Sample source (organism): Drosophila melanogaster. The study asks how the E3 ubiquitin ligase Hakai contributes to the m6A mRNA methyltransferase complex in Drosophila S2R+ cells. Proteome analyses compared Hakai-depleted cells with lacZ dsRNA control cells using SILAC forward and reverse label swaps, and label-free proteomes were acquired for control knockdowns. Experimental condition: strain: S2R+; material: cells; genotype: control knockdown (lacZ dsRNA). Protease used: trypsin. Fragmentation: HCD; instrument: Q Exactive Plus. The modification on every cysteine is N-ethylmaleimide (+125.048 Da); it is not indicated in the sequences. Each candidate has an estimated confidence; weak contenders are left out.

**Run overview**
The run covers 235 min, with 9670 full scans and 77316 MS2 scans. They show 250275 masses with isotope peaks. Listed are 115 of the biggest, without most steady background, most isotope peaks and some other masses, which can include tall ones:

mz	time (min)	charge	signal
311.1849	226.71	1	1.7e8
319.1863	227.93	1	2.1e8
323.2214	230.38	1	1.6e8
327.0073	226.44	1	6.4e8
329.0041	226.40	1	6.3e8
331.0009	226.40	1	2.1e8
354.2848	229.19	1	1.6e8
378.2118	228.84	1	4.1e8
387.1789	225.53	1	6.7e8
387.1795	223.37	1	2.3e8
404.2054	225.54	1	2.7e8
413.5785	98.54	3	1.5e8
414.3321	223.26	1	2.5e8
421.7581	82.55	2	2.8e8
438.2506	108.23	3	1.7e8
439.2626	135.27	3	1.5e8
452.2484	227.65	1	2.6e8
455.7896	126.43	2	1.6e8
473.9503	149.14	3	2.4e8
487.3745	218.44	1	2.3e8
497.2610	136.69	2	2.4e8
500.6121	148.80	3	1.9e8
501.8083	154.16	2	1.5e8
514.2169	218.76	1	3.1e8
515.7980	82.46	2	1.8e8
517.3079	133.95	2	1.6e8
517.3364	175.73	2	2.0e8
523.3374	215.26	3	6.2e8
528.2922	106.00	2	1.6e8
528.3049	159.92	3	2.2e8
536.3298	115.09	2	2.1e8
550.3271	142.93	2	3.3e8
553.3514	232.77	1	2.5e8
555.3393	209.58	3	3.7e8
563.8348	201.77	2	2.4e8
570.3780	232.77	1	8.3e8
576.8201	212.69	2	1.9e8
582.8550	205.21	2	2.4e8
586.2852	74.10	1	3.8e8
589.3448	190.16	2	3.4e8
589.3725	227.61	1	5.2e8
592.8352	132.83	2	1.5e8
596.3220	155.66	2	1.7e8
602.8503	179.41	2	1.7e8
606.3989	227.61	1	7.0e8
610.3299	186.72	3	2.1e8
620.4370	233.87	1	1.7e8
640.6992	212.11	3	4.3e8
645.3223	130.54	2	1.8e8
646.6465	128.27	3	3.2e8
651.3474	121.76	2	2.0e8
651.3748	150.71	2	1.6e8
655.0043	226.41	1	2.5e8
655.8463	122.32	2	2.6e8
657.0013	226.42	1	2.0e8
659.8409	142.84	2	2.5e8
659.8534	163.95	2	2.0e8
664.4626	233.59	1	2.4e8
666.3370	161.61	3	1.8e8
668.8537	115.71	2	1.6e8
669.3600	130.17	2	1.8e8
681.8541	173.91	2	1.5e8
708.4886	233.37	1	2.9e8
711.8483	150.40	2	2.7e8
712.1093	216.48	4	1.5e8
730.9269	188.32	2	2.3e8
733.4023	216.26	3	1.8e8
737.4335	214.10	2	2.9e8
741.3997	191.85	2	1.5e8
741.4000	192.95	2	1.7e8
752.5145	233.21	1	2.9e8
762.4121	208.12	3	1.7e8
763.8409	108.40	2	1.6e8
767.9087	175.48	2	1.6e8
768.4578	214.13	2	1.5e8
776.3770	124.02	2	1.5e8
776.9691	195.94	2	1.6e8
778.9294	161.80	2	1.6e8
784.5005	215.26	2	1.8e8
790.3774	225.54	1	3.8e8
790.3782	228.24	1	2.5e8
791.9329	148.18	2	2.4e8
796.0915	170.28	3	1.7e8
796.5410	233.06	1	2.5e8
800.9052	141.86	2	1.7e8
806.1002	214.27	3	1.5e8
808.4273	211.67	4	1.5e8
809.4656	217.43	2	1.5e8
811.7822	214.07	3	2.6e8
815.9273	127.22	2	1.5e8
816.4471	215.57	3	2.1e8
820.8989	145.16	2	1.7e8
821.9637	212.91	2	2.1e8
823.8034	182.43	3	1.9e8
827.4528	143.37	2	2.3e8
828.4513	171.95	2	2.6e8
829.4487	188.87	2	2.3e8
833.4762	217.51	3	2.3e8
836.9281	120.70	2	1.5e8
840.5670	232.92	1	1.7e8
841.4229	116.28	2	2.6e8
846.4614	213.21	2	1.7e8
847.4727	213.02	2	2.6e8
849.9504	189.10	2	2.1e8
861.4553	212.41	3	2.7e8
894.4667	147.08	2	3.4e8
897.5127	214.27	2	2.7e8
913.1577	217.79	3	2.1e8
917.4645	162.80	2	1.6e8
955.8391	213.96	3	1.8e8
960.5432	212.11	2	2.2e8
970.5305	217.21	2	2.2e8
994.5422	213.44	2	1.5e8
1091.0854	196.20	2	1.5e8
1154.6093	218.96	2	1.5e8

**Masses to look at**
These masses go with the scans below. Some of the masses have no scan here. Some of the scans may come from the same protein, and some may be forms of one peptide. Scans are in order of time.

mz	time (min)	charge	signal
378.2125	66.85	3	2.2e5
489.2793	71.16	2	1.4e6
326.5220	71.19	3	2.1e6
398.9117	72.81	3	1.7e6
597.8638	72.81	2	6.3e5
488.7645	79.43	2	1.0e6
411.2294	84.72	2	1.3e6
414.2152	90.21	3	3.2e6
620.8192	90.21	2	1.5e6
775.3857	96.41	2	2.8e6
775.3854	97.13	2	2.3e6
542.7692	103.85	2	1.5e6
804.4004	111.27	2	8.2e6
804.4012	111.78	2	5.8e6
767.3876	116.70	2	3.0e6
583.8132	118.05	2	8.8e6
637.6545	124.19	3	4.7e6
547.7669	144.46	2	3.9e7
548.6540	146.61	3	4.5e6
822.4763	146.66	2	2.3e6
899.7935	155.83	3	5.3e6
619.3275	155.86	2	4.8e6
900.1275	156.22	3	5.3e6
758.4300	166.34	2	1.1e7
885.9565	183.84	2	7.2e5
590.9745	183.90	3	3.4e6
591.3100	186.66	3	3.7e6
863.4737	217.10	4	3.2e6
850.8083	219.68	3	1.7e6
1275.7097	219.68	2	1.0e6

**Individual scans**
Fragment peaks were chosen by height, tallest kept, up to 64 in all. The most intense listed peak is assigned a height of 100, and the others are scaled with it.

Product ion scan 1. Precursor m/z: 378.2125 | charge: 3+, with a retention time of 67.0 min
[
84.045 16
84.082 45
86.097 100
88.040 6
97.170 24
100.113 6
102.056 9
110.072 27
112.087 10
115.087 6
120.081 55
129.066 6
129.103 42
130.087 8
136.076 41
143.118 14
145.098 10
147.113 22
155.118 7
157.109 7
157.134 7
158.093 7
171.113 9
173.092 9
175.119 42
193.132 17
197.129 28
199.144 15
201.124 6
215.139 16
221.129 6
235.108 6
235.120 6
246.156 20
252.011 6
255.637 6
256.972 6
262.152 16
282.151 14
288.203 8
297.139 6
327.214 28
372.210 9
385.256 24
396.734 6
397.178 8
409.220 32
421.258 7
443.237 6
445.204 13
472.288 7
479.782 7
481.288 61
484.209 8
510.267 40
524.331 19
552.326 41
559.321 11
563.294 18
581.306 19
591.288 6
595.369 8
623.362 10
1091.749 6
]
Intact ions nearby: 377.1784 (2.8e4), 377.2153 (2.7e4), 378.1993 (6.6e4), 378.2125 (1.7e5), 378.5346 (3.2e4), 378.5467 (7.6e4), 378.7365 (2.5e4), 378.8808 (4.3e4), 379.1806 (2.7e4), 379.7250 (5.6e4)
Fragment assignments:
mz,ion
86.097,imm L/I
112.087,imm R-NH3
120.081,imm F
129.066,internal GA
143.118,internal LG-CO
145.098,internal AT-CO
157.109,y(1)-H2O
158.093,y(1)-NH3
171.113,internal LG
173.092,internal AT
175.119,y(1)
235.108,internal FS
255.637,y(4)++
262.152,y(2)
282.151,y(5)-H2O++
327.214,b(3)
372.210,p-H2O+++
409.220,y(3)
481.288,b(5)
510.267,y(4)
524.331,a(6)
552.326,b(6)
563.294,y(5)-H2O
581.306,y(5)
595.369,a(7)
623.362,b(7)
Proposed peptide: RLGPGAATFSR [99%]
Source protein: Symplekin (Sym, Q8MSU4)

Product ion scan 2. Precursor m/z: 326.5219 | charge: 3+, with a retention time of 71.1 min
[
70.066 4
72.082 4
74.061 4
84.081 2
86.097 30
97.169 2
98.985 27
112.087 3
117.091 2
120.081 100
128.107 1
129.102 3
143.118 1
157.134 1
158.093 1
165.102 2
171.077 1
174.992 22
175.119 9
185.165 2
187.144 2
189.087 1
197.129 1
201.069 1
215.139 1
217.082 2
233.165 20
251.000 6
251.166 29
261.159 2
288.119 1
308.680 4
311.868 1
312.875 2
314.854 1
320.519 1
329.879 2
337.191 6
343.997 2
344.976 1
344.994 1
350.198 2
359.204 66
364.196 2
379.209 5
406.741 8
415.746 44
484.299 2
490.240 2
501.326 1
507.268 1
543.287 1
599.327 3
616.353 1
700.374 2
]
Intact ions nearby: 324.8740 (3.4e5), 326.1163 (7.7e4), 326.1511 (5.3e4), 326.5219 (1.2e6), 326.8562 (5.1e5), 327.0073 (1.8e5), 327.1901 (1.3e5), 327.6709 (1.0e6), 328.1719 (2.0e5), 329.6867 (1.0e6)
Fragment assignments:
mz,ion
72.082,imm V
74.061,imm T
86.097,imm L/I
112.087,imm R-NH3
120.081,imm F
158.093,y(1)-NH3
175.119,y(1)
187.144,internal LT-CO
189.087,internal TD-CO
197.129,internal LT-H2O
215.139,internal LT
217.082,internal TD
233.165,a(2)
251.166,y(4)++
261.159,b(2)
288.119,internal TDA
308.680,y(5)++
320.519,p-H2O+++
350.198,y(6)-H2O++
359.204,y(6)++
406.741,y(7)-H2O++
415.746,y(7)++
484.299,y(4)-NH3
501.326,y(4)
599.327,y(5)-NH3
616.353,y(5)
700.374,y(6)-NH3
Proposed peptide: FLTDAVRR [99%]
Source protein: Symplekin (Sym, Q8MSU4)

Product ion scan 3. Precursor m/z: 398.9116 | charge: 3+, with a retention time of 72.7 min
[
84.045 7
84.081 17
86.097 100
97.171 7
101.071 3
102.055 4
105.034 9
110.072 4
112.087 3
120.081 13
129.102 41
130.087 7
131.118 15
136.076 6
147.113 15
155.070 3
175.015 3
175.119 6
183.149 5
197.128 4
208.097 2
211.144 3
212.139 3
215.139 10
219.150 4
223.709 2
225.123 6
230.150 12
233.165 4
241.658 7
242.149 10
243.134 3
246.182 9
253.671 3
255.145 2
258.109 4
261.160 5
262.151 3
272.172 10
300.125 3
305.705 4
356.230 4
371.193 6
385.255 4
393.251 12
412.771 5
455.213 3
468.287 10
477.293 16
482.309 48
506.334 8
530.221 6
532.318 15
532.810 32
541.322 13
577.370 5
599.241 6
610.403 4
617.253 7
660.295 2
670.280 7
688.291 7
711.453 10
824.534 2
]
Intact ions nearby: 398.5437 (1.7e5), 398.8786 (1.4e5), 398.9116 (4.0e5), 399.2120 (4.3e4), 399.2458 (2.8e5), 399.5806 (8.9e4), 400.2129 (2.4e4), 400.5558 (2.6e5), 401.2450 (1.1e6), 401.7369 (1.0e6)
Fragment assignments:
mz,ion
84.045,imm E-H2O
84.081,imm K-NH3
86.097,imm L/I
101.071,imm Q
102.055,imm E
112.087,imm R-NH3
175.119,y(1)
183.149,internal PL-CO
197.128,internal IT-H2O
211.144,internal PL
212.139,internal TK-H2O
215.139,internal IT
225.123,b(2)-NH3
230.150,internal TK
241.658,y(4)++
242.149,b(2)
243.134,internal EI
255.145,y(2)-NH3
258.109,internal QE
272.172,y(2)
305.705,y(5)++
356.230,y(6)++
371.193,b(3)
385.255,y(3)
412.771,y(7)++
468.287,y(8)-H2O++
477.293,y(8)++
482.309,y(4)
532.318,y(9)-H2O++
532.810,y(9)-NH3++
541.322,y(9)++
610.403,y(5)
711.453,y(6)
824.534,y(7)
Proposed peptide: LQEITKPLPR [99%]
Source protein: Symplekin (Sym, Q8MSU4)

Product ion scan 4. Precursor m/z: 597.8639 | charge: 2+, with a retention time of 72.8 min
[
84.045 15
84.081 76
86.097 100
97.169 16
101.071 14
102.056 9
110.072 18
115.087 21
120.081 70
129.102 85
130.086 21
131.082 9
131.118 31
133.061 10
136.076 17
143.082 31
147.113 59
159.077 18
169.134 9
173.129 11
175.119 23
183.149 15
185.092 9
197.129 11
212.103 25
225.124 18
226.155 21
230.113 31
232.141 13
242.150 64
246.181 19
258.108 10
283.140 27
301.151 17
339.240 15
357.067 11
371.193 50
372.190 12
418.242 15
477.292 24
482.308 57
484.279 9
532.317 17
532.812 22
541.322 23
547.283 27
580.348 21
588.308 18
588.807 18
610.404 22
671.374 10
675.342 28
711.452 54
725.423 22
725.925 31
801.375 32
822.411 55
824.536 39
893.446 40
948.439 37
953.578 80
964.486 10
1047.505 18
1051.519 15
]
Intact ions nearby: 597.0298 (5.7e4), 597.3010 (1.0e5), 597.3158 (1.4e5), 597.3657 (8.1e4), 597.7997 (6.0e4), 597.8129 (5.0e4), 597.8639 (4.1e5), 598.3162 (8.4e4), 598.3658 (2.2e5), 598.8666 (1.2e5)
The same neutral mass as scan 3, at another charge and at about the same time. The peaks in common include scan 3's b(3), y(1), y(4), y(5), y(6), y(7), y(8)++ and y(9)++.
Fragment assignments:
mz,ion
84.045,imm E-H2O
84.081,imm K-NH3
86.097,imm L/I
101.071,imm Q
102.056,imm E
175.119,y(1)
225.124,b(2)-NH3
242.150,b(2)
339.240,internal KPL
371.193,b(3)
477.292,y(8)++
482.308,y(4)
484.279,b(4)
532.317,y(9)-H2O++
532.812,y(9)-NH3++
541.322,y(9)++
610.404,y(5)
711.452,y(6)
824.536,y(7)
953.578,y(8)
Proposed peptide: LQEITKPLPR [99%]
Source protein: Symplekin (Sym, Q8MSU4)

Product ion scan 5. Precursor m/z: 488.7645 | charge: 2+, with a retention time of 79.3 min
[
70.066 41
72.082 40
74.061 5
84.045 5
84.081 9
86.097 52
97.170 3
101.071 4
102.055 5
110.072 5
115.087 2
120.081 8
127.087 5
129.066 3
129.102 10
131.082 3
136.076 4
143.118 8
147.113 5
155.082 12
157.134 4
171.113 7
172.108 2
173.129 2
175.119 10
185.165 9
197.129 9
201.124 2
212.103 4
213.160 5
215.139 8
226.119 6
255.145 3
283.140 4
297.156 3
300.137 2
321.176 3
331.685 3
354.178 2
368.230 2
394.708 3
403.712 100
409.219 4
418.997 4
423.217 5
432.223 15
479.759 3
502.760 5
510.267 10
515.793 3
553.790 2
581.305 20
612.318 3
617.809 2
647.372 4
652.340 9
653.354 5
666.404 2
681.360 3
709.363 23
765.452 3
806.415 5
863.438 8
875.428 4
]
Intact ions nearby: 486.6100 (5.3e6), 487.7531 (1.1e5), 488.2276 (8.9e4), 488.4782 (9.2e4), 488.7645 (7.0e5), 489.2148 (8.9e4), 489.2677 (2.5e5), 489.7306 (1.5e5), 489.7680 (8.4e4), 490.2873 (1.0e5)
Compared with scan 1, the neutral mass is about 156.10 Da lighter. Recurring here: scan 1's y(1), y(3), y(4) and y(5). Moved by the same mass: scan 1's b(3) to 171.113 (b(2) here).
Fragment assignments:
mz,ion
70.066,imm P
74.061,imm T
86.097,imm L/I
101.071,internal GA-CO
120.081,imm F
127.087,internal GP-CO
129.066,internal GA
143.118,a(2)
155.082,internal GP
171.113,b(2)
175.119,y(1)
212.103,internal GPG
226.119,internal PGA
283.140,internal GPGA
297.156,internal PGAA
394.708,y(8)-H2O++
403.712,y(8)++
409.219,y(3)
423.217,y(9)-H2O++
432.223,y(9)++
479.759,p-H2O++
510.267,y(4)
581.305,y(5)
652.340,y(6)
709.363,y(7)
806.415,y(8)
863.438,y(9)
Proposed peptide: LGPGAATFSR [99%]
Source protein: Symplekin (Sym, Q8MSU4)

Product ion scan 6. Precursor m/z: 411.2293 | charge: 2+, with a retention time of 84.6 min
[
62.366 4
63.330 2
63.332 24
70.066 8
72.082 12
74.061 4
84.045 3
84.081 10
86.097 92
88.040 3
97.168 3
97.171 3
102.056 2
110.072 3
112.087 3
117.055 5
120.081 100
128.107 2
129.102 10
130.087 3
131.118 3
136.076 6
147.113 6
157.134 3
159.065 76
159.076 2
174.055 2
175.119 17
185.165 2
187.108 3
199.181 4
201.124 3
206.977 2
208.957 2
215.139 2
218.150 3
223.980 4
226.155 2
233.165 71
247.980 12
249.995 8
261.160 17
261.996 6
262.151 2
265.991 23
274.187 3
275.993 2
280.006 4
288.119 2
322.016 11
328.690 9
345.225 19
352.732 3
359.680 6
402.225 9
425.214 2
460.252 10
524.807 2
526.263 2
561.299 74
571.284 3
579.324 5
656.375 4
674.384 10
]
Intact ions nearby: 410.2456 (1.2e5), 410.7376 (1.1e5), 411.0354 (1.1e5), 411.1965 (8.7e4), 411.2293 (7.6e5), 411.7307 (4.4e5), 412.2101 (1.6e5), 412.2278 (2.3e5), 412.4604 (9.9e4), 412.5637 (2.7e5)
Relative to scan 2, this peptide measures about 156.10 Da lighter. Shared peaks include scan 2's b(2) and y(1). Shifted by that mass: scan 2's y(4) to 345.225 (y(3) here), y(5) to 460.252 (y(4) here).
Fragment assignments:
mz,ion
72.082,imm V
74.061,imm T
86.097,imm L/I
88.040,imm D
112.087,imm R-NH3
120.081,imm F
175.119,y(1)
215.139,internal LT
233.165,a(2)
261.160,b(2)
274.187,y(2)
288.119,internal TDA
328.690,y(6)-H2O++
345.225,y(3)
402.225,p-H2O++
460.252,y(4)
561.299,y(5)
656.375,y(6)-H2O
674.384,y(6)
Proposed peptide: FLTDAVR [99%]
Source protein: Symplekin (Sym, Q8MSU4)

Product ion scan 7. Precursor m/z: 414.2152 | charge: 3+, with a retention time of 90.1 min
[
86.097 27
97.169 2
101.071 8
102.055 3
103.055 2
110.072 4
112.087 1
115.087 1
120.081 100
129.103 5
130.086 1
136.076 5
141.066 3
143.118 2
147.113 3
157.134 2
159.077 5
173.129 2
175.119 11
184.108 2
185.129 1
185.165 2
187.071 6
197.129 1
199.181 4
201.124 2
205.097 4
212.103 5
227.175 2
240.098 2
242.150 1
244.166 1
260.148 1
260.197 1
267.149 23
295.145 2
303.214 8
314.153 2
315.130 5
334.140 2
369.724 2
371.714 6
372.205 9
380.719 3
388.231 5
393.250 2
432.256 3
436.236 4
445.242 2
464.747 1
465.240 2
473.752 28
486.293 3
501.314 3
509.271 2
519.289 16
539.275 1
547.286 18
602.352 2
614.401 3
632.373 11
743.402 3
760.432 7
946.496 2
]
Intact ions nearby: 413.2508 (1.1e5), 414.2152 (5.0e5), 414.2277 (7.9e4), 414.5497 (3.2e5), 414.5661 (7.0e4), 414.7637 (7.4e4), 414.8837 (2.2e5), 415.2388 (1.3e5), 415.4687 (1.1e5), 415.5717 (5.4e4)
Fragment assignments:
mz,ion
86.097,imm L/I
101.071,imm Q
102.055,imm E
112.087,imm R-NH3
120.081,imm F
159.077,internal GE-CO
173.129,internal LS-CO
175.119,y(1)
187.071,internal GE
201.124,internal LS
205.097,internal FG
242.150,internal QL
260.148,y(4)++
267.149,a(2)
295.145,b(2)
303.214,y(2)
315.130,internal GEQ
334.140,internal FGE
371.714,y(6)-H2O++
372.205,y(6)-NH3++
380.719,y(6)++
432.256,y(3)
436.236,y(7)-H2O++
445.242,y(7)++
464.747,y(8)-H2O++
465.240,y(8)-NH3++
473.752,y(8)++
519.289,y(4)
547.286,y(9)++
632.373,y(5)
743.402,y(6)-NH3
760.432,y(6)
946.496,y(8)
Proposed peptide: FFGEQLSEKR [99%]
Source protein: Symplekin (Sym, Q8MSU4)

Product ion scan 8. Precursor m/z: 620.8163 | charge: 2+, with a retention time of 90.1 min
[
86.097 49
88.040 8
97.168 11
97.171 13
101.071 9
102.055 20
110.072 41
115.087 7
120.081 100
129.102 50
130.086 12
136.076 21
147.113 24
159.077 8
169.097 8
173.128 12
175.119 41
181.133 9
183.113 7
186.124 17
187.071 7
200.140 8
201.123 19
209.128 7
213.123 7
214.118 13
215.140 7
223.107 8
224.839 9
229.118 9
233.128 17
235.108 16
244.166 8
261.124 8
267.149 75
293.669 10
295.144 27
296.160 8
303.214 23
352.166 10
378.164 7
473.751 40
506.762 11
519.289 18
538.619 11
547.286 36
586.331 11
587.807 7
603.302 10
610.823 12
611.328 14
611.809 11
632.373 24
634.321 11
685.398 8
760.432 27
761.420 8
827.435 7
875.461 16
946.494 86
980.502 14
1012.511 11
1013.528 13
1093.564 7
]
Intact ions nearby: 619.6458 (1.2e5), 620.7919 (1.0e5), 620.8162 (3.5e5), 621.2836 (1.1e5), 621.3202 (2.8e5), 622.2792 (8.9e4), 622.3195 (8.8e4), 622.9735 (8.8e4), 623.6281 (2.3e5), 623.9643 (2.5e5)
The same neutral mass as scan 7, in a different charge state and at about the same time. Recurring here: that scan's y(1), y(2), y(4), y(5), y(6), y(8), y(8)++ and y(9)++.
Fragment assignments:
mz,ion
86.097,imm L/I
101.071,imm Q
102.055,imm E
120.081,imm F
159.077,internal GE-CO
173.128,internal LS-CO
175.119,y(1)
183.113,internal LS-H2O
187.071,internal GE
201.123,internal LS
267.149,a(2)
295.144,b(2)
303.214,y(2)
352.166,b(3)
473.751,y(8)++
519.289,y(4)
547.286,y(9)++
611.809,p-H2O++
632.373,y(5)
760.432,y(6)
946.494,y(8)
1093.564,y(9)
Proposed peptide: FFGEQLSEKR [90%]
Source protein: Symplekin (Sym, Q8MSU4)

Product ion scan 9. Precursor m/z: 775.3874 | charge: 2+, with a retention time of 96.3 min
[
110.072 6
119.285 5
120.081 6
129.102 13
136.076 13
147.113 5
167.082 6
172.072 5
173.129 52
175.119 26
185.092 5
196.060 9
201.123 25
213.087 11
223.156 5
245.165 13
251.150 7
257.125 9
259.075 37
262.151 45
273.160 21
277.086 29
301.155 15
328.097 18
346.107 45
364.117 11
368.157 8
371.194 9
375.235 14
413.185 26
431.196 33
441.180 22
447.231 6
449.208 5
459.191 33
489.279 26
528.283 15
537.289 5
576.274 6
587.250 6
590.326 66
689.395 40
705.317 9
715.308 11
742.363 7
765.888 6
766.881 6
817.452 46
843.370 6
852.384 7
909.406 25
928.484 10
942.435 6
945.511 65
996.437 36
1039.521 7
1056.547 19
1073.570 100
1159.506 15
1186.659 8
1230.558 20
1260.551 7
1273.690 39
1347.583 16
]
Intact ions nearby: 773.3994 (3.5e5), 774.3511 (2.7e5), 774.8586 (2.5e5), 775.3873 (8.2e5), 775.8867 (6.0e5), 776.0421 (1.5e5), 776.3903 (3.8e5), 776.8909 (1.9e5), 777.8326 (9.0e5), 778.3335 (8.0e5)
Fragment assignments:
mz,ion
173.129,internal SI-CO
175.119,y(1)
201.123,internal SI
213.087,b(2)-CH4SO
257.125,internal QQ
259.075,b(2)-H2O
262.151,y(2)
277.086,b(2)
346.107,b(3)-H2O
364.117,b(3)
375.235,y(3)
459.191,b(4)-H2O
489.279,y(4)
528.283,y(9)-H2O++
537.289,y(9)++
587.250,b(5)-H2O
590.326,y(5)
689.395,y(6)
715.308,b(6)-H2O
817.452,y(7)
843.370,b(7)-H2O
928.484,y(8)-NH3
942.435,b(8)-H2O
945.511,y(8)
1056.547,y(9)-NH3
1073.570,y(9)
1186.659,y(10)
1273.690,y(11)
Proposed peptide: EM[+15.9949]SIQQQVTNISR [99%]
Source protein: Symplekin (Sym, Q8MSU4)

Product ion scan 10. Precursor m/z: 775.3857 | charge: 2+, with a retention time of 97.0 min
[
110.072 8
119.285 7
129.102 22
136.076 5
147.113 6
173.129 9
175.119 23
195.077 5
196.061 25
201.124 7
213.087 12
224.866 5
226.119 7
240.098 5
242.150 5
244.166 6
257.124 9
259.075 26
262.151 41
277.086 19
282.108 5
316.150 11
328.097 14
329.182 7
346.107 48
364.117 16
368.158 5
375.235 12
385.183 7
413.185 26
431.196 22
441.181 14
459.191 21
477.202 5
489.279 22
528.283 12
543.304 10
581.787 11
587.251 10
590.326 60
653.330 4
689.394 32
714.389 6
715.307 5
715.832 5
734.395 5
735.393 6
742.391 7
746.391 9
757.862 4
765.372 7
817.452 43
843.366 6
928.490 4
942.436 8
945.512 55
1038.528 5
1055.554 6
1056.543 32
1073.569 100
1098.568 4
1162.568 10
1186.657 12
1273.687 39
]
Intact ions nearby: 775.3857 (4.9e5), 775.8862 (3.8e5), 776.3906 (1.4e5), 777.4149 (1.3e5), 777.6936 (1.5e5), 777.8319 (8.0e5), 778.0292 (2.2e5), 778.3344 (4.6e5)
The same precursor as scan 9. Shared peaks include that scan's y(4), y(5), y(6), y(7), y(8), y(9), y(10) and y(11).
Fragment assignments:
mz,ion
173.129,internal SI-CO
175.119,y(1)
201.124,internal SI
213.087,b(2)-CH4SO
242.150,internal IQ
257.124,internal QQ
259.075,b(2)-H2O
262.151,y(2)
277.086,b(2)
329.182,internal SIQ
346.107,b(3)-H2O
364.117,b(3)
375.235,y(3)
385.183,internal QQQ
459.191,b(4)-H2O
477.202,b(4)
489.279,y(4)
528.283,y(9)-H2O++
587.251,b(5)-H2O
590.326,y(5)
689.394,y(6)
715.307,b(6)-H2O
817.452,y(7)
843.366,b(7)-H2O
928.490,y(8)-NH3
942.436,b(8)-H2O
945.512,y(8)
1055.554,y(9)-H2O
1056.543,y(9)-NH3
1073.569,y(9)
1186.657,y(10)
1273.687,y(11)
Proposed peptide: EM[+15.9949]SIQQQVTNISR [99%]
Source protein: Symplekin (Sym, Q8MSU4)

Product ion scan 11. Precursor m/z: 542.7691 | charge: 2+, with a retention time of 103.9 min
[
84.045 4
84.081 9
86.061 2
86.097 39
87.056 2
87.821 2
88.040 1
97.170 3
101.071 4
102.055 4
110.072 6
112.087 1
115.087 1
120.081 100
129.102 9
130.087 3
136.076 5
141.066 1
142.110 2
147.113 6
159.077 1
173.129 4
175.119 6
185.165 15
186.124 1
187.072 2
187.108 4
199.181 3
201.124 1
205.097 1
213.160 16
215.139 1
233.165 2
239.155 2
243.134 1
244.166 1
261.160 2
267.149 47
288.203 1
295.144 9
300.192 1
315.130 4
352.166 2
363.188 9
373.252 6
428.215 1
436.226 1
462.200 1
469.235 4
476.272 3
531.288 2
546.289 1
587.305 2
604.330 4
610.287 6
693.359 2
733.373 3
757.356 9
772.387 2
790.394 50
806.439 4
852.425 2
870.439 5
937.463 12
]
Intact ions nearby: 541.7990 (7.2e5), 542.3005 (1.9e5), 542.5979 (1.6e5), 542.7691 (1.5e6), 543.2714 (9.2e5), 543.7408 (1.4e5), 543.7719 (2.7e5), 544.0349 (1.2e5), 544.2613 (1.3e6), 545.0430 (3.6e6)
Against scan 8, this peptide measures about 156.09 Da lighter. Recurring here: that scan's b(2) and b(3). Moved by the same mass: that scan's y(4) to 363.188 (y(3) here), y(5) to 476.272 (y(4) here), y(6) to 604.330 (y(5) here), y(8) to 790.394 (y(7) here), y(9) to 937.463 (y(8) here).
Fragment assignments:
mz,ion
84.045,imm E-H2O
84.081,imm K-NH3
86.097,imm L/I
101.071,imm Q
102.055,imm E
120.081,imm F
129.102,y(1)-H2O
130.087,y(1)-NH3
147.113,y(1)
159.077,internal GE-CO
173.129,internal LS-CO
187.072,internal GE
201.124,internal LS
205.097,internal FG
267.149,a(2)
295.144,b(2)
315.130,internal GEQ
352.166,b(3)
363.188,y(3)
428.215,internal GEQL
462.200,internal FGEQ
469.235,y(8)++
476.272,y(4)
587.305,y(5)-NH3
604.330,y(5)
733.373,y(6)
772.387,y(7)-H2O
790.394,y(7)
937.463,y(8)
Proposed peptide: FFGEQLSEK [99%]
Source protein: Symplekin (Sym, Q8MSU4)

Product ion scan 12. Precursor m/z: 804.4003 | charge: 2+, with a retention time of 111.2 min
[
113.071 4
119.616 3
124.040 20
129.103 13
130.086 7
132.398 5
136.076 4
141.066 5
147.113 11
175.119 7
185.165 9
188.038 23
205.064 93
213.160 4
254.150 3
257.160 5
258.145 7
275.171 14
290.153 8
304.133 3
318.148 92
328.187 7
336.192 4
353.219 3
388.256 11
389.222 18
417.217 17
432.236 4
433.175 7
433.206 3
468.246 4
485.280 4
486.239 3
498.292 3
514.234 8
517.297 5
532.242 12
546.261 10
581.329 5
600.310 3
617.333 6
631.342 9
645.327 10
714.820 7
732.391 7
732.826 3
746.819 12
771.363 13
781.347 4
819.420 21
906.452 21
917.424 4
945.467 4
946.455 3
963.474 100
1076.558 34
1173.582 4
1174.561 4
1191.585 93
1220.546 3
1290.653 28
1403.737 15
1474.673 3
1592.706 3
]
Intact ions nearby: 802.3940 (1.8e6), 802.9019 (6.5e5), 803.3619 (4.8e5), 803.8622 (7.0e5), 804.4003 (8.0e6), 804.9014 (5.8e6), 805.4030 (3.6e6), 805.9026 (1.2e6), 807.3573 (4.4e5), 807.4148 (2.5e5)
Fragment assignments:
mz,ion
129.103,y(1)-H2O
130.086,y(1)-NH3
141.066,b(2)-CH4SO
147.113,y(1)
185.165,internal LV-CO
205.064,b(2)
213.160,internal LV
254.150,b(3)-CH4SO
257.160,y(2)-H2O
258.145,y(2)-NH3
275.171,y(2)
290.153,a(3)
318.148,b(3)
328.187,internal LVD
353.219,b(4)-CH4SO
388.256,y(3)
389.222,a(4)
417.217,b(4)
468.246,b(5)-CH4SO
514.234,b(5)-H2O
517.297,y(4)
532.242,b(5)
581.329,b(6)-CH4SO
617.333,a(6)
631.342,y(5)
645.327,b(6)
732.391,y(6)
771.363,b(8)-H2O
819.420,y(7)
906.452,y(8)
945.467,y(9)-H2O
946.455,y(9)-NH3
963.474,y(9)
1076.558,y(10)
1173.582,y(11)-H2O
1174.561,y(11)-NH3
1191.585,y(11)
1220.546,b(12)
1290.653,y(12)
1403.737,y(13)
Proposed peptide: GM[+15.9949]LVDLGSSTNEIQK [99%]
Source protein: Symplekin (Sym, Q8MSU4)

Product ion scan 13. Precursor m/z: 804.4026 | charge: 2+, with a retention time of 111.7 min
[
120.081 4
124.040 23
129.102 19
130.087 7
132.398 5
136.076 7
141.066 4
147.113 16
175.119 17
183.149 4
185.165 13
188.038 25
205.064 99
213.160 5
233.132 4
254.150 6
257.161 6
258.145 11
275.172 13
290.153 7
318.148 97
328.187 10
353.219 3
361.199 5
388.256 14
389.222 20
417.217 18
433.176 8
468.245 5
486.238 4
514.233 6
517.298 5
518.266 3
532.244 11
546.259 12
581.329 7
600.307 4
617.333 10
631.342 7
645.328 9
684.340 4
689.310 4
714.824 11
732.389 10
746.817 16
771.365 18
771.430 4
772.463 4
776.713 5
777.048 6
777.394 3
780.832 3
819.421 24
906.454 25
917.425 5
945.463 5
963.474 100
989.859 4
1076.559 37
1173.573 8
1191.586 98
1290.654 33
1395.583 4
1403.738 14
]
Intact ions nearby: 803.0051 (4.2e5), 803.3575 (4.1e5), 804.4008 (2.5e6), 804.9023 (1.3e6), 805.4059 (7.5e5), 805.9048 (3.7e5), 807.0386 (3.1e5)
The same precursor as scan 12 and at about the same time. Recurring here: that scan's y(6), y(7), y(8), y(9), y(10), y(11), y(12) and y(13).
Fragment assignments:
mz,ion
129.102,y(1)-H2O
130.087,y(1)-NH3
141.066,b(2)-CH4SO
147.113,y(1)
185.165,internal LV-CO
205.064,b(2)
213.160,internal LV
254.150,b(3)-CH4SO
257.161,y(2)-H2O
258.145,y(2)-NH3
275.172,y(2)
290.153,a(3)
318.148,b(3)
328.187,internal LVD
353.219,b(4)-CH4SO
388.256,y(3)
389.222,a(4)
417.217,b(4)
468.245,b(5)-CH4SO
514.233,b(5)-H2O
517.298,y(4)
532.244,b(5)
581.329,b(6)-CH4SO
617.333,a(6)
631.342,y(5)
645.328,b(6)
684.340,b(7)-H2O
732.389,y(6)
771.365,b(8)-H2O
819.421,y(7)
906.454,y(8)
945.463,y(9)-H2O
963.474,y(9)
1076.559,y(10)
1173.573,y(11)-H2O
1191.586,y(11)
1290.654,y(12)
1403.738,y(13)
Proposed peptide: GM[+15.9949]LVDLGSSTNEIQK [99%]
Source protein: Symplekin (Sym, Q8MSU4)

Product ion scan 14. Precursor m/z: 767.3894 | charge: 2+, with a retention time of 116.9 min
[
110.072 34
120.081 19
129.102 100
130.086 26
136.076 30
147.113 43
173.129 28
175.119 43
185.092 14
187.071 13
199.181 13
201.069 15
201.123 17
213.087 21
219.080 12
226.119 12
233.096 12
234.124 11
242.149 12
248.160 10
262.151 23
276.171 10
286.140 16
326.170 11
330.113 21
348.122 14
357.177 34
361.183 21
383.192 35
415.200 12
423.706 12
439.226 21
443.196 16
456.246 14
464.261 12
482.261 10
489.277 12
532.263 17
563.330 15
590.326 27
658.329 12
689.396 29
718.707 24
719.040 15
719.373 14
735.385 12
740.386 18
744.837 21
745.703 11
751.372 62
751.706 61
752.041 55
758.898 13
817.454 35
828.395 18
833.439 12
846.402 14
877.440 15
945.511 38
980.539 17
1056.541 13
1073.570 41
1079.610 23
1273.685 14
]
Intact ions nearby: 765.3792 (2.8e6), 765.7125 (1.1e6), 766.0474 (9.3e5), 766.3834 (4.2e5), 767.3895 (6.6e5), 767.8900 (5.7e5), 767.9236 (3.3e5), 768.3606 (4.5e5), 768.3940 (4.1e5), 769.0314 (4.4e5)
Against scan 10, this peptide measures about 15.99 Da lighter. Recurring here: that scan's y(2), y(4), y(5), y(6), y(7), y(8), y(9) and y(11). Moved by the same mass: that scan's b(3) to 348.122.
Fragment assignments:
mz,ion
175.119,y(1)
233.096,a(2)
262.151,y(2)
330.113,b(3)-H2O
348.122,b(3)
443.196,b(4)-H2O
489.277,y(4)
590.326,y(5)
689.396,y(6)
817.454,y(7)
945.511,y(8)
1056.541,y(9)-NH3
1073.570,y(9)
1273.685,y(11)
Proposed peptide: EMSIQQQVTNISR [99%]
Source protein: Symplekin (Sym, Q8MSU4)

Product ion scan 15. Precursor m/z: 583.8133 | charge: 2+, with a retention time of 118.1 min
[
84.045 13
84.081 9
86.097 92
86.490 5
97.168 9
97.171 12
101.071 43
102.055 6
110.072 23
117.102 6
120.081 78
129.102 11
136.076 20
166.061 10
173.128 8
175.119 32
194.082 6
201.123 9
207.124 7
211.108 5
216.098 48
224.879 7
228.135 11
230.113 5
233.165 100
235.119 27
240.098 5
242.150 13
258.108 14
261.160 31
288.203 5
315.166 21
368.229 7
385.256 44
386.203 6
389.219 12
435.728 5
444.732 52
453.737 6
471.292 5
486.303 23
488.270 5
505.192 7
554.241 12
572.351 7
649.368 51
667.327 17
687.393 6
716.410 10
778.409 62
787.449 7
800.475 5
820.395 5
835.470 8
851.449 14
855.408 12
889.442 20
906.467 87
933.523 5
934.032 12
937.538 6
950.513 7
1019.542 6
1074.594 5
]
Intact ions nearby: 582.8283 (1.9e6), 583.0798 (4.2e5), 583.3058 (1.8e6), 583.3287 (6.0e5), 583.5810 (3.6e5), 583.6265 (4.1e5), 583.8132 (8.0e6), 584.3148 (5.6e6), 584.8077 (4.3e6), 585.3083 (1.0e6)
Fragment assignments:
mz,ion
84.045,imm E-H2O
86.097,imm L/I
101.071,imm Q
102.055,imm E
120.081,imm F
136.076,imm Y
175.119,y(1)
230.113,internal QE-CO
233.165,a(2)
240.098,internal QE-H2O
242.150,internal LQ
258.108,internal QE
261.160,b(2)
288.203,y(2)
368.229,y(3)-NH3
385.256,y(3)
389.219,b(3)
444.732,y(7)-H2O++
453.737,y(7)++
486.303,y(4)
649.368,y(5)
778.409,y(6)
889.442,y(7)-NH3
906.467,y(7)
1019.542,y(8)
Proposed peptide: FLQEYTPIR [99%]
Source protein: Symplekin (Sym, Q8MSU4)

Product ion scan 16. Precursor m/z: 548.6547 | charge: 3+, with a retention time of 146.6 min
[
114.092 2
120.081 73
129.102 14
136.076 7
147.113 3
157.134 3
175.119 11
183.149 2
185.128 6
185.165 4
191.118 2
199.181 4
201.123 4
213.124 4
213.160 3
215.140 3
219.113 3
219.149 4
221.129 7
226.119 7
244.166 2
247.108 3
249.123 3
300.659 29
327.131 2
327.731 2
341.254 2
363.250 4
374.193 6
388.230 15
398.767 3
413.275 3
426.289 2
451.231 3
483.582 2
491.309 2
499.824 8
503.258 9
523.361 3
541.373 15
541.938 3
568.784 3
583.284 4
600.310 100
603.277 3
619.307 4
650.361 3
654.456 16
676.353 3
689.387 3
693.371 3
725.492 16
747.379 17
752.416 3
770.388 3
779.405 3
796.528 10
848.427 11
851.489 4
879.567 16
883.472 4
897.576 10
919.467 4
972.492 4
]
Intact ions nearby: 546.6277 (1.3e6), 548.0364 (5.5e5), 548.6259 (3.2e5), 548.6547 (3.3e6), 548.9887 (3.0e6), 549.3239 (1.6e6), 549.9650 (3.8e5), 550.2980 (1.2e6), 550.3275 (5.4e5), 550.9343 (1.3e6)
Fragment assignments:
mz,ion
120.081,imm F
157.134,internal IA-CO
175.119,y(1)
185.128,internal IA
185.165,internal LV-CO
201.123,internal VT
213.160,internal LV
221.129,internal TF-CO
249.123,internal TF
300.659,y(5)++
327.131,internal PDN
327.731,b(6)++
341.254,b(3)
363.250,b(7)++
374.193,y(6)++
388.230,y(3)
398.767,b(8)++
413.275,internal LVTV
451.231,y(8)-H2O++
503.258,y(4)
523.361,b(5)-H2O
541.373,b(5)
583.284,y(5)-NH3
600.310,y(5)
654.456,b(6)
693.371,y(13)-NH3++
725.492,b(7)
747.379,y(6)
796.528,b(8)
848.427,y(7)
879.567,b(9)-H2O
897.576,b(9)
919.467,y(8)
972.492,y(9)-H2O
Proposed peptide: KLVTVIAATFPDNVR [99%]
Source protein: Symplekin (Sym, Q8MSU4)

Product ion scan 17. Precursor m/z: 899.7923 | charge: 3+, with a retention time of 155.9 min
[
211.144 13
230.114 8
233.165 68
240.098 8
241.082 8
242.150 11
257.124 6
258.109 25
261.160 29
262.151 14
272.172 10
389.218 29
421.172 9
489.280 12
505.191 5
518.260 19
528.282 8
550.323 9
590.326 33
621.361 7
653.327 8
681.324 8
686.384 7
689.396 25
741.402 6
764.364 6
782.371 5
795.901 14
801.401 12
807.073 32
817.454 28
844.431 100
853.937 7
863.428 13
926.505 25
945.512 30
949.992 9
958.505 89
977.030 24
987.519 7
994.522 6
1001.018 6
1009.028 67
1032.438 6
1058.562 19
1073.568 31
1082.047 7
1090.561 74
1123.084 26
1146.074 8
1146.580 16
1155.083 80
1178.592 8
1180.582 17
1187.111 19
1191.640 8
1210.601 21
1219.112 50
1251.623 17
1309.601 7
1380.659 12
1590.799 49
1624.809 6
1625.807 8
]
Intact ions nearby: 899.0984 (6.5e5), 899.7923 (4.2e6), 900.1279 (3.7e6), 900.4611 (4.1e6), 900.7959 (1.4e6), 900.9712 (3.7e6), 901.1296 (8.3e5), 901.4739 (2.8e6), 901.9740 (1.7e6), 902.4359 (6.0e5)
Compared with scan 9, this peptide measures about 1147.59 Da heavier. Recurring here: that scan's y(2), y(4), y(5), y(6), y(7), y(8) and y(9).
Fragment assignments:
mz,ion
211.144,internal PI
230.114,internal QE-CO
233.165,a(2)
240.098,internal QE-H2O
242.150,internal LQ
257.124,internal QQ
258.109,internal QE
261.160,b(2)
262.151,y(2)
389.218,b(3)
421.172,internal QEY
489.280,y(4)
518.260,b(4)
528.282,y(9)-H2O++
590.326,y(5)
653.327,a(5)
681.324,b(5)
689.396,y(6)
764.364,b(6)-H2O
782.371,b(6)
817.454,y(7)
844.431,y(14)-H2O++
926.505,y(16)-CH4SO++
945.512,y(8)
949.992,y(16)-NH3++
958.505,y(16)++
977.030,y(17)-CH4SO++
1009.028,y(17)++
1058.562,y(18)-CH4SO++
1073.568,y(9)
1082.047,y(18)-NH3++
1090.561,y(18)++
1123.084,y(19)-CH4SO++
1146.074,y(19)-H2O++
1146.580,y(19)-H2O++ iso1
1155.083,y(19)++
1187.111,y(20)-CH4SO++
1210.601,y(20)-NH3++
1219.112,y(20)++
1624.809,b(13)
1625.807,b(13) iso1
Proposed peptide: FLQEYTPIREM[+15.9949]SIQQQVTNISR [99%]
Source protein: Symplekin (Sym, Q8MSU4)

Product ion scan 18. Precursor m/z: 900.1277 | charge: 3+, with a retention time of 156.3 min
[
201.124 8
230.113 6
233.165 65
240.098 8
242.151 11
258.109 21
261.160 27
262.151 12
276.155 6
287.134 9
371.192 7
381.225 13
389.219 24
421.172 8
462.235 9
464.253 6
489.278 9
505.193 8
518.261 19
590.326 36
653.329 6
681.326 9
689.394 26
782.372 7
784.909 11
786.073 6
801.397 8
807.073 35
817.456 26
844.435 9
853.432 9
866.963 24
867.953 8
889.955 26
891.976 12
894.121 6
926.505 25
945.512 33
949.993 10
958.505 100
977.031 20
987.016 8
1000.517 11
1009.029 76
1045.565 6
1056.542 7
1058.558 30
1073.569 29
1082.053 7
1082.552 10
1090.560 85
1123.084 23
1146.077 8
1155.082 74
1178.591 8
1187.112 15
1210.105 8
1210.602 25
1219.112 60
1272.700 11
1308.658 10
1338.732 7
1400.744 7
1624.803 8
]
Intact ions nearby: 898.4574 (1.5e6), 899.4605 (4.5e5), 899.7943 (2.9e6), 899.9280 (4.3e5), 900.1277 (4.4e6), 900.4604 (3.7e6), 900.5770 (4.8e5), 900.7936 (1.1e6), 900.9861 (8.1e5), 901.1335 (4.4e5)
Fragment assignments:
mz,ion
201.124,internal SI
230.113,internal QE-CO
233.165,a(2)
240.098,internal QE-H2O
242.151,internal LQ
258.109,internal QE
261.160,b(2)
262.151,y(2)
371.192,internal LQE
389.219,b(3)
421.172,internal QEY
464.253,y(8)-H2O++
489.278,y(4)
518.261,b(4)
590.326,y(5)
653.329,a(5)
681.326,b(5)
689.394,y(6)
782.372,b(6)
817.456,y(7)
844.435,y(14)-H2O++
853.432,y(14)++
894.121,p-NH3+++
926.505,y(16)-CH4SO++
945.512,y(8)
949.993,y(16)-NH3++
958.505,y(16)++
977.031,y(17)-CH4SO++
1000.517,y(17)-NH3++
1009.029,y(17)++
1056.542,y(9)-NH3
1058.558,y(18)-CH4SO++
1073.569,y(9)
1082.053,y(18)-NH3++
1082.552,y(18)-NH3++ iso1
1090.560,y(18)++
1123.084,y(19)-CH4SO++
1146.077,y(19)-H2O++
1155.082,y(19)++
1187.112,y(20)-CH4SO++
1210.105,b(20)-NH3++
1210.602,y(20)-NH3++
1219.112,y(20)++
1624.803,b(13)
Proposed peptide: FLQEYTPIREM[+15.9949]SIQQQVTNISR picked at isotope +1 [99%]
Source protein: Symplekin (Sym, Q8MSU4)

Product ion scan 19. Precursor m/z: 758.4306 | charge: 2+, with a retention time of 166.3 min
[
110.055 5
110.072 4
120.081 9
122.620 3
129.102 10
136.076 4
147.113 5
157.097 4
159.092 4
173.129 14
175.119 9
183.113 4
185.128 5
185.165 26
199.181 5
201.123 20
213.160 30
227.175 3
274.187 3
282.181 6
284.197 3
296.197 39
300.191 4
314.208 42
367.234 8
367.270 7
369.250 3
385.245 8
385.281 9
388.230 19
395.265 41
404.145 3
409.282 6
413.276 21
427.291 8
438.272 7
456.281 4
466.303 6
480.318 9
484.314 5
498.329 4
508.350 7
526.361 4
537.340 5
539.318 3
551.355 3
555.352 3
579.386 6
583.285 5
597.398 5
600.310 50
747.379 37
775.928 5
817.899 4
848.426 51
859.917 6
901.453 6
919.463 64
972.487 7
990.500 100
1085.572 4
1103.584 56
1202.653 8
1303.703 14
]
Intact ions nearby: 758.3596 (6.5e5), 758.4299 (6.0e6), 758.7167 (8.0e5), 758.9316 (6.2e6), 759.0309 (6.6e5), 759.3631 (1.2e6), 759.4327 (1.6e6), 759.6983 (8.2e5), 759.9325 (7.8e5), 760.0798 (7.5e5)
Against scan 16, the neutral mass is about 128.10 Da lighter. The peaks in common include scan 16's y(1), y(3), y(5), y(6), y(7) and y(8). Shifted by that mass: that scan's b(3) to 213.160 (b(2) here), b(5) to 413.276 (b(4) here), b(6) to 526.361 (b(5) here), b(7) to 597.398 (b(6) here).
Fragment assignments:
mz,ion
120.081,imm F
173.129,internal VT-CO
175.119,y(1)
183.113,internal VT-H2O
185.128,internal IA
185.165,a(2)
201.123,internal VT
213.160,b(2)
274.187,y(2)
282.181,internal VTV-H2O
284.197,internal VIA
296.197,b(3)-H2O
300.191,internal VTV
314.208,b(3)
385.245,internal TVIA
385.281,a(4)
388.230,y(3)
395.265,b(4)-H2O
413.276,b(4)
508.350,b(5)-H2O
526.361,b(5)
579.386,b(6)-H2O
583.285,y(5)-NH3
597.398,b(6)
600.310,y(5)
747.379,y(6)
848.426,y(7)
901.453,y(8)-H2O
919.463,y(8)
972.487,y(9)-H2O
990.500,y(9)
1085.572,y(10)-H2O
1103.584,y(10)
1202.653,y(11)
1303.703,y(12)
Proposed peptide: LVTVIAATFPDNVR [99%]
Source protein: Symplekin (Sym, Q8MSU4)

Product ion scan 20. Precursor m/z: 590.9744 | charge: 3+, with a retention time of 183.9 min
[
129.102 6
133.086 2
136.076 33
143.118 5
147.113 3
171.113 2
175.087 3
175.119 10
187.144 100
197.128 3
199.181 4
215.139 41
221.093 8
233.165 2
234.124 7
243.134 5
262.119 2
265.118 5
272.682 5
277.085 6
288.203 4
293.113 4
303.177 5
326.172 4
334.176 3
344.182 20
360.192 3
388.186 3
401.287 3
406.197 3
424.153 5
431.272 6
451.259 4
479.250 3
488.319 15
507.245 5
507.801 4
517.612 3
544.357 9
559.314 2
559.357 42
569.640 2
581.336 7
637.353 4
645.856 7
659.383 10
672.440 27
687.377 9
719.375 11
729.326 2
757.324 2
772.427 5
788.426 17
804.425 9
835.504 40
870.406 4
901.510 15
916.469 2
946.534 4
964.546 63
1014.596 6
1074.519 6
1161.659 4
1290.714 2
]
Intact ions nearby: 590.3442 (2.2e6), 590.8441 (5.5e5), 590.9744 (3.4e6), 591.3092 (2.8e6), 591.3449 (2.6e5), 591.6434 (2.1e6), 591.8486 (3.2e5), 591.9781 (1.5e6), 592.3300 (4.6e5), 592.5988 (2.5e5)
Fragment assignments:
mz,ion
136.076,imm Y
175.119,y(1)
221.093,b(2)
272.682,y(4)++
303.177,y(2)
334.176,b(3)
424.153,internal M[+15.9949]EF
431.272,y(3)
451.259,y(7)++
507.801,y(8)++
517.612,y(12)+++
544.357,y(4)
569.640,p-CH4SO+++
581.336,y(9)++
645.856,y(10)++
659.383,y(5)
687.377,y(11)-CH4SO++
719.375,y(11)++
729.326,a(6)
757.324,b(6)
772.427,y(13)-CH4SO++
788.426,y(6)
804.425,y(13)++
870.406,b(7)
901.510,y(7)
1014.596,y(8)
1161.659,y(9)
1290.714,y(10)
Proposed peptide: YGIM[+15.9949]EFILEDIKQR [99%]
Source protein: Symplekin (Sym, Q8MSU4)
Likely interfering peptide: TLEYIASILR (2+), giving b(2) 215.139, y(2) 288.203, b(3) 344.182, y(3) 401.287, y(4) 488.319, b(4) 507.245, y(5) 559.357, y(6) 672.440, y(7) 835.504, y(8) 964.546

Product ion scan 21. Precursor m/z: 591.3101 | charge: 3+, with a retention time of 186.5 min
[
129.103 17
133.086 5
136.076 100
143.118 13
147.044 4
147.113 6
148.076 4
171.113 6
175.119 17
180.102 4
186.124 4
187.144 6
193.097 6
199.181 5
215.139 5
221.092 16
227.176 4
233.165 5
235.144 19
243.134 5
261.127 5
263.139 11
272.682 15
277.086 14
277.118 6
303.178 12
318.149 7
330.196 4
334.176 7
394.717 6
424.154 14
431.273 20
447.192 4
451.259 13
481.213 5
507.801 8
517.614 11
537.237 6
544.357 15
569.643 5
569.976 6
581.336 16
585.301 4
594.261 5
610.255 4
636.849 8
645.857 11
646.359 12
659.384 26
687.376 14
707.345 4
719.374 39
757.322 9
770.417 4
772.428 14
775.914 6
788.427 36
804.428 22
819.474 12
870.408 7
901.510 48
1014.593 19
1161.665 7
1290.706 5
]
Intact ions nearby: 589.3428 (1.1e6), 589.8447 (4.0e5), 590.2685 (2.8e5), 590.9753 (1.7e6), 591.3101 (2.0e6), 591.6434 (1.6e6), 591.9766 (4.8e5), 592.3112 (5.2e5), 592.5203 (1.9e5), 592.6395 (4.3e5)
Fragment assignments:
mz,ion
136.076,imm Y
143.118,internal GI-CO
171.113,internal GI
175.119,y(1)
193.097,a(2)
199.181,internal IL-CO
215.139,internal LE-CO
221.092,b(2)
227.176,internal IL
243.134,internal LE
261.127,internal IM[+15.9949]
272.682,y(4)++
277.086,internal M[+15.9949]E
277.118,internal EF
303.178,y(2)
318.149,internal GIM[+15.9949]
330.196,y(5)++
334.176,b(3)
394.717,y(6)++
424.154,internal M[+15.9949]EF
431.273,y(3)
447.192,internal GIM[+15.9949]E
451.259,y(7)++
481.213,b(4)
507.801,y(8)++
517.614,y(12)+++
537.237,internal IM[+15.9949]EF
544.357,y(4)
569.643,p-CH4SO+++
569.976,p-CH4SO+++ iso1
581.336,y(9)++
585.301,p-NH3+++
610.255,b(5)
636.849,y(10)-H2O++
645.857,y(10)++
646.359,y(10)++ iso1
659.384,y(5)
687.376,y(11)-CH4SO++
719.374,y(11)++
757.322,b(6)
770.417,y(6)-H2O
772.428,y(13)-CH4SO++
775.914,y(12)++
788.427,y(6)
804.428,y(13)++
870.408,b(7)
901.510,y(7)
1014.593,y(8)
1161.665,y(9)
1290.706,y(10)
Proposed peptide: YGIM[+15.9949]EFILEDIKQR picked at isotope +1 [99%]
Source protein: Symplekin (Sym, Q8MSU4)

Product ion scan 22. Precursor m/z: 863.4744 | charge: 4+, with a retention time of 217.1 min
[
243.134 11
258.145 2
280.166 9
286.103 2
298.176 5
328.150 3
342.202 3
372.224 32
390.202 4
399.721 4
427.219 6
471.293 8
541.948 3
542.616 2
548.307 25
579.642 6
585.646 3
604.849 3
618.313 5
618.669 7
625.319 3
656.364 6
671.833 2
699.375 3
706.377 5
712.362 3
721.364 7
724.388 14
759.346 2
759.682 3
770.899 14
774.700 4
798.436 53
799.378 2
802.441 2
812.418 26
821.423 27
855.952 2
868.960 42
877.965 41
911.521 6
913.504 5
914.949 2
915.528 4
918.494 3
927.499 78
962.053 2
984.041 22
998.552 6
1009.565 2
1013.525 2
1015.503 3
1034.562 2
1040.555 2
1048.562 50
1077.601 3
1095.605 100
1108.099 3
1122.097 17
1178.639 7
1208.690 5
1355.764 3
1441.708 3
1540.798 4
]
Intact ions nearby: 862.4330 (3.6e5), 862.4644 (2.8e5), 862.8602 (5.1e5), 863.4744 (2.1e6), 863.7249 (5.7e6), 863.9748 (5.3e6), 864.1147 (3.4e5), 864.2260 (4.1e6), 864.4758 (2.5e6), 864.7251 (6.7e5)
Fragment assignments:
mz,ion
243.134,internal LE
258.145,y(2)-NH3
280.166,internal LPS-H2O
298.176,internal LPS
328.150,internal PET
342.202,internal VLE
372.224,y(3)
390.202,internal LEF
399.721,y(7)++
427.219,internal PETV
471.293,y(4)
548.307,y(10)++
585.646,b(15)+++
604.849,y(11)++
618.669,b(16)+++
625.319,internal PSLPTE
656.364,b(17)+++
671.833,b(11)++
699.375,b(18)+++
712.362,b(12)-H2O++
721.364,b(12)++
770.899,b(13)++
798.436,y(7)
812.418,b(14)-H2O++
821.423,b(14)++
868.960,b(15)-H2O++
877.965,b(15)++
911.521,y(8)
918.494,b(16)-H2O++
927.499,b(16)++
984.041,b(17)++
998.552,y(9)
1015.503,b(8)
1040.555,y(27)+++
1048.562,b(18)++
1077.601,y(10)-H2O
1095.605,y(10)
1122.097,b(19)++
1178.639,b(20)++
1208.690,y(11)
1355.764,y(12)
1540.798,b(13)
Proposed peptide: FLAEHFRNPETVVTLVLEFLPSLPTEVPQK [99%]
Source protein: Symplekin (Sym, Q8MSU4)

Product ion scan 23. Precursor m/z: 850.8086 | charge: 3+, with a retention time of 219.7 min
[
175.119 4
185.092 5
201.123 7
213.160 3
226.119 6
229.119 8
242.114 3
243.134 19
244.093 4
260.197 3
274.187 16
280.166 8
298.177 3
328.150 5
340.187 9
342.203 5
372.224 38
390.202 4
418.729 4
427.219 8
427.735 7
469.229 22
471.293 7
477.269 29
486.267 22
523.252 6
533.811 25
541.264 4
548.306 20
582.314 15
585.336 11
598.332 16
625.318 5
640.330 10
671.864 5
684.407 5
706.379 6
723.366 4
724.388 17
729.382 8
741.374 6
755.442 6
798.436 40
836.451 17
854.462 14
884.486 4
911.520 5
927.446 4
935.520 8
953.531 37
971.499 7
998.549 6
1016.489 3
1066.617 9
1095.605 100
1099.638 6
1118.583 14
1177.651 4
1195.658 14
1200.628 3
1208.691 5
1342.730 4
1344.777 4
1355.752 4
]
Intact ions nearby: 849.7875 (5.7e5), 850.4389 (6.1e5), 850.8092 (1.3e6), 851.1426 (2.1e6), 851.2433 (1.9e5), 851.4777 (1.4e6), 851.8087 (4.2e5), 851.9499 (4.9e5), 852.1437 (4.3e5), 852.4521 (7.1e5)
Against scan 22, the neutral mass is about 900.46 Da lighter. The peaks in common include that scan's y(4), y(7), y(8), y(9), y(10), y(10)++, y(11) and y(12). Moved by the same mass: that scan's b(13) to 640.330 (b(6) here).
Fragment assignments:
mz,ion
185.092,internal PS
201.123,internal TV
213.160,internal LV
226.119,internal PQ
229.119,internal EV
243.134,internal LE
280.166,internal LPS-H2O
298.177,internal LPS
328.150,internal PET
342.203,internal VLE
372.224,y(3)
390.202,internal LEF
427.219,internal PETV
471.293,y(4)
523.252,b(5)-H2O
541.264,b(5)
548.306,y(10)++
625.318,internal PSLPTE
640.330,b(6)
723.366,b(7)-H2O
741.374,b(7)
798.436,y(7)
836.451,b(8)-H2O
854.462,b(8)
911.520,y(8)
935.520,b(9)-H2O
953.531,b(9)
998.549,y(9)
1066.617,b(10)
1095.605,y(10)
1177.651,b(11)-H2O
1195.658,b(11)
1208.691,y(11)
1342.730,b(12)
1355.752,y(12)
Proposed peptide: NPETVVTLVLEFLPSLPTEVPQK [85%] / PNETVVTLVLEFLPSLPTEVPQK [15%]
The order of two neighbouring residues is in doubt.
Source protein: Symplekin (Sym, Q8MSU4)

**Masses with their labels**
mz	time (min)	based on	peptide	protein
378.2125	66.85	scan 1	RLGPGAATFSR	Sym
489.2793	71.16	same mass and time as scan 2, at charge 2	FLTDAVRR	Sym
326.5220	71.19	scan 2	FLTDAVRR	Sym
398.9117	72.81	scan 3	LQEITKPLPR	Sym
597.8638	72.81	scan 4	LQEITKPLPR	Sym
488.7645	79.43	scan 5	LGPGAATFSR	Sym
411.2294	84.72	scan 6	FLTDAVR	Sym
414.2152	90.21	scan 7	FFGEQLSEKR	Sym
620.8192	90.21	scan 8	FFGEQLSEKR	Sym
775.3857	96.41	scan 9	EM[+15.9949]SIQQQVTNISR	Sym
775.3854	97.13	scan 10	EM[+15.9949]SIQQQVTNISR	Sym
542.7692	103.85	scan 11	FFGEQLSEK	Sym
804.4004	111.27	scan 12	GM[+15.9949]LVDLGSSTNEIQK	Sym
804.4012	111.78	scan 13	GM[+15.9949]LVDLGSSTNEIQK	Sym
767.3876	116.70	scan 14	EMSIQQQVTNISR	Sym
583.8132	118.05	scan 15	FLQEYTPIR	Sym
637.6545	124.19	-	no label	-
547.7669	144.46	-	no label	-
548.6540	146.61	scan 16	KLVTVIAATFPDNVR	Sym
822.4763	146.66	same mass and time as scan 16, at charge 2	KLVTVIAATFPDNVR	Sym
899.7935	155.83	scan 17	FLQEYTPIREM[+15.9949]SIQQQVTNISR	Sym
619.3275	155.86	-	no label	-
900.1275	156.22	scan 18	FLQEYTPIREM[+15.9949]SIQQQVTNISR picked at isotope +1	Sym
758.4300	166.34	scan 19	LVTVIAATFPDNVR	Sym
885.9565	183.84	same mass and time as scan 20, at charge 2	YGIM[+15.9949]EFILEDIKQR	Sym
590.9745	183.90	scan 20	YGIM[+15.9949]EFILEDIKQR	Sym
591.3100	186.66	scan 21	YGIM[+15.9949]EFILEDIKQR picked at isotope +1	Sym
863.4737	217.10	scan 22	FLAEHFRNPETVVTLVLEFLPSLPTEVPQK	Sym
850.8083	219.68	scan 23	NPETVVTLVLEFLPSLPTEVPQK	Sym
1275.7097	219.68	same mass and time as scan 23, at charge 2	NPETVVTLVLEFLPSLPTEVPQK	Sym

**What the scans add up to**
- Scans 1, 2, 3, 4, 5, 6, 7, 8, 9, 10, 11, 12, 13, 14, 15, 16, 17, 18, 19, 20, 21, 22 and 23: 16 peptides of Symplekin (Sym, Q8MSU4). These scans cover residues 314-328, 392-463, 533-542, 548-555 and 574-602 of its 1165 residues.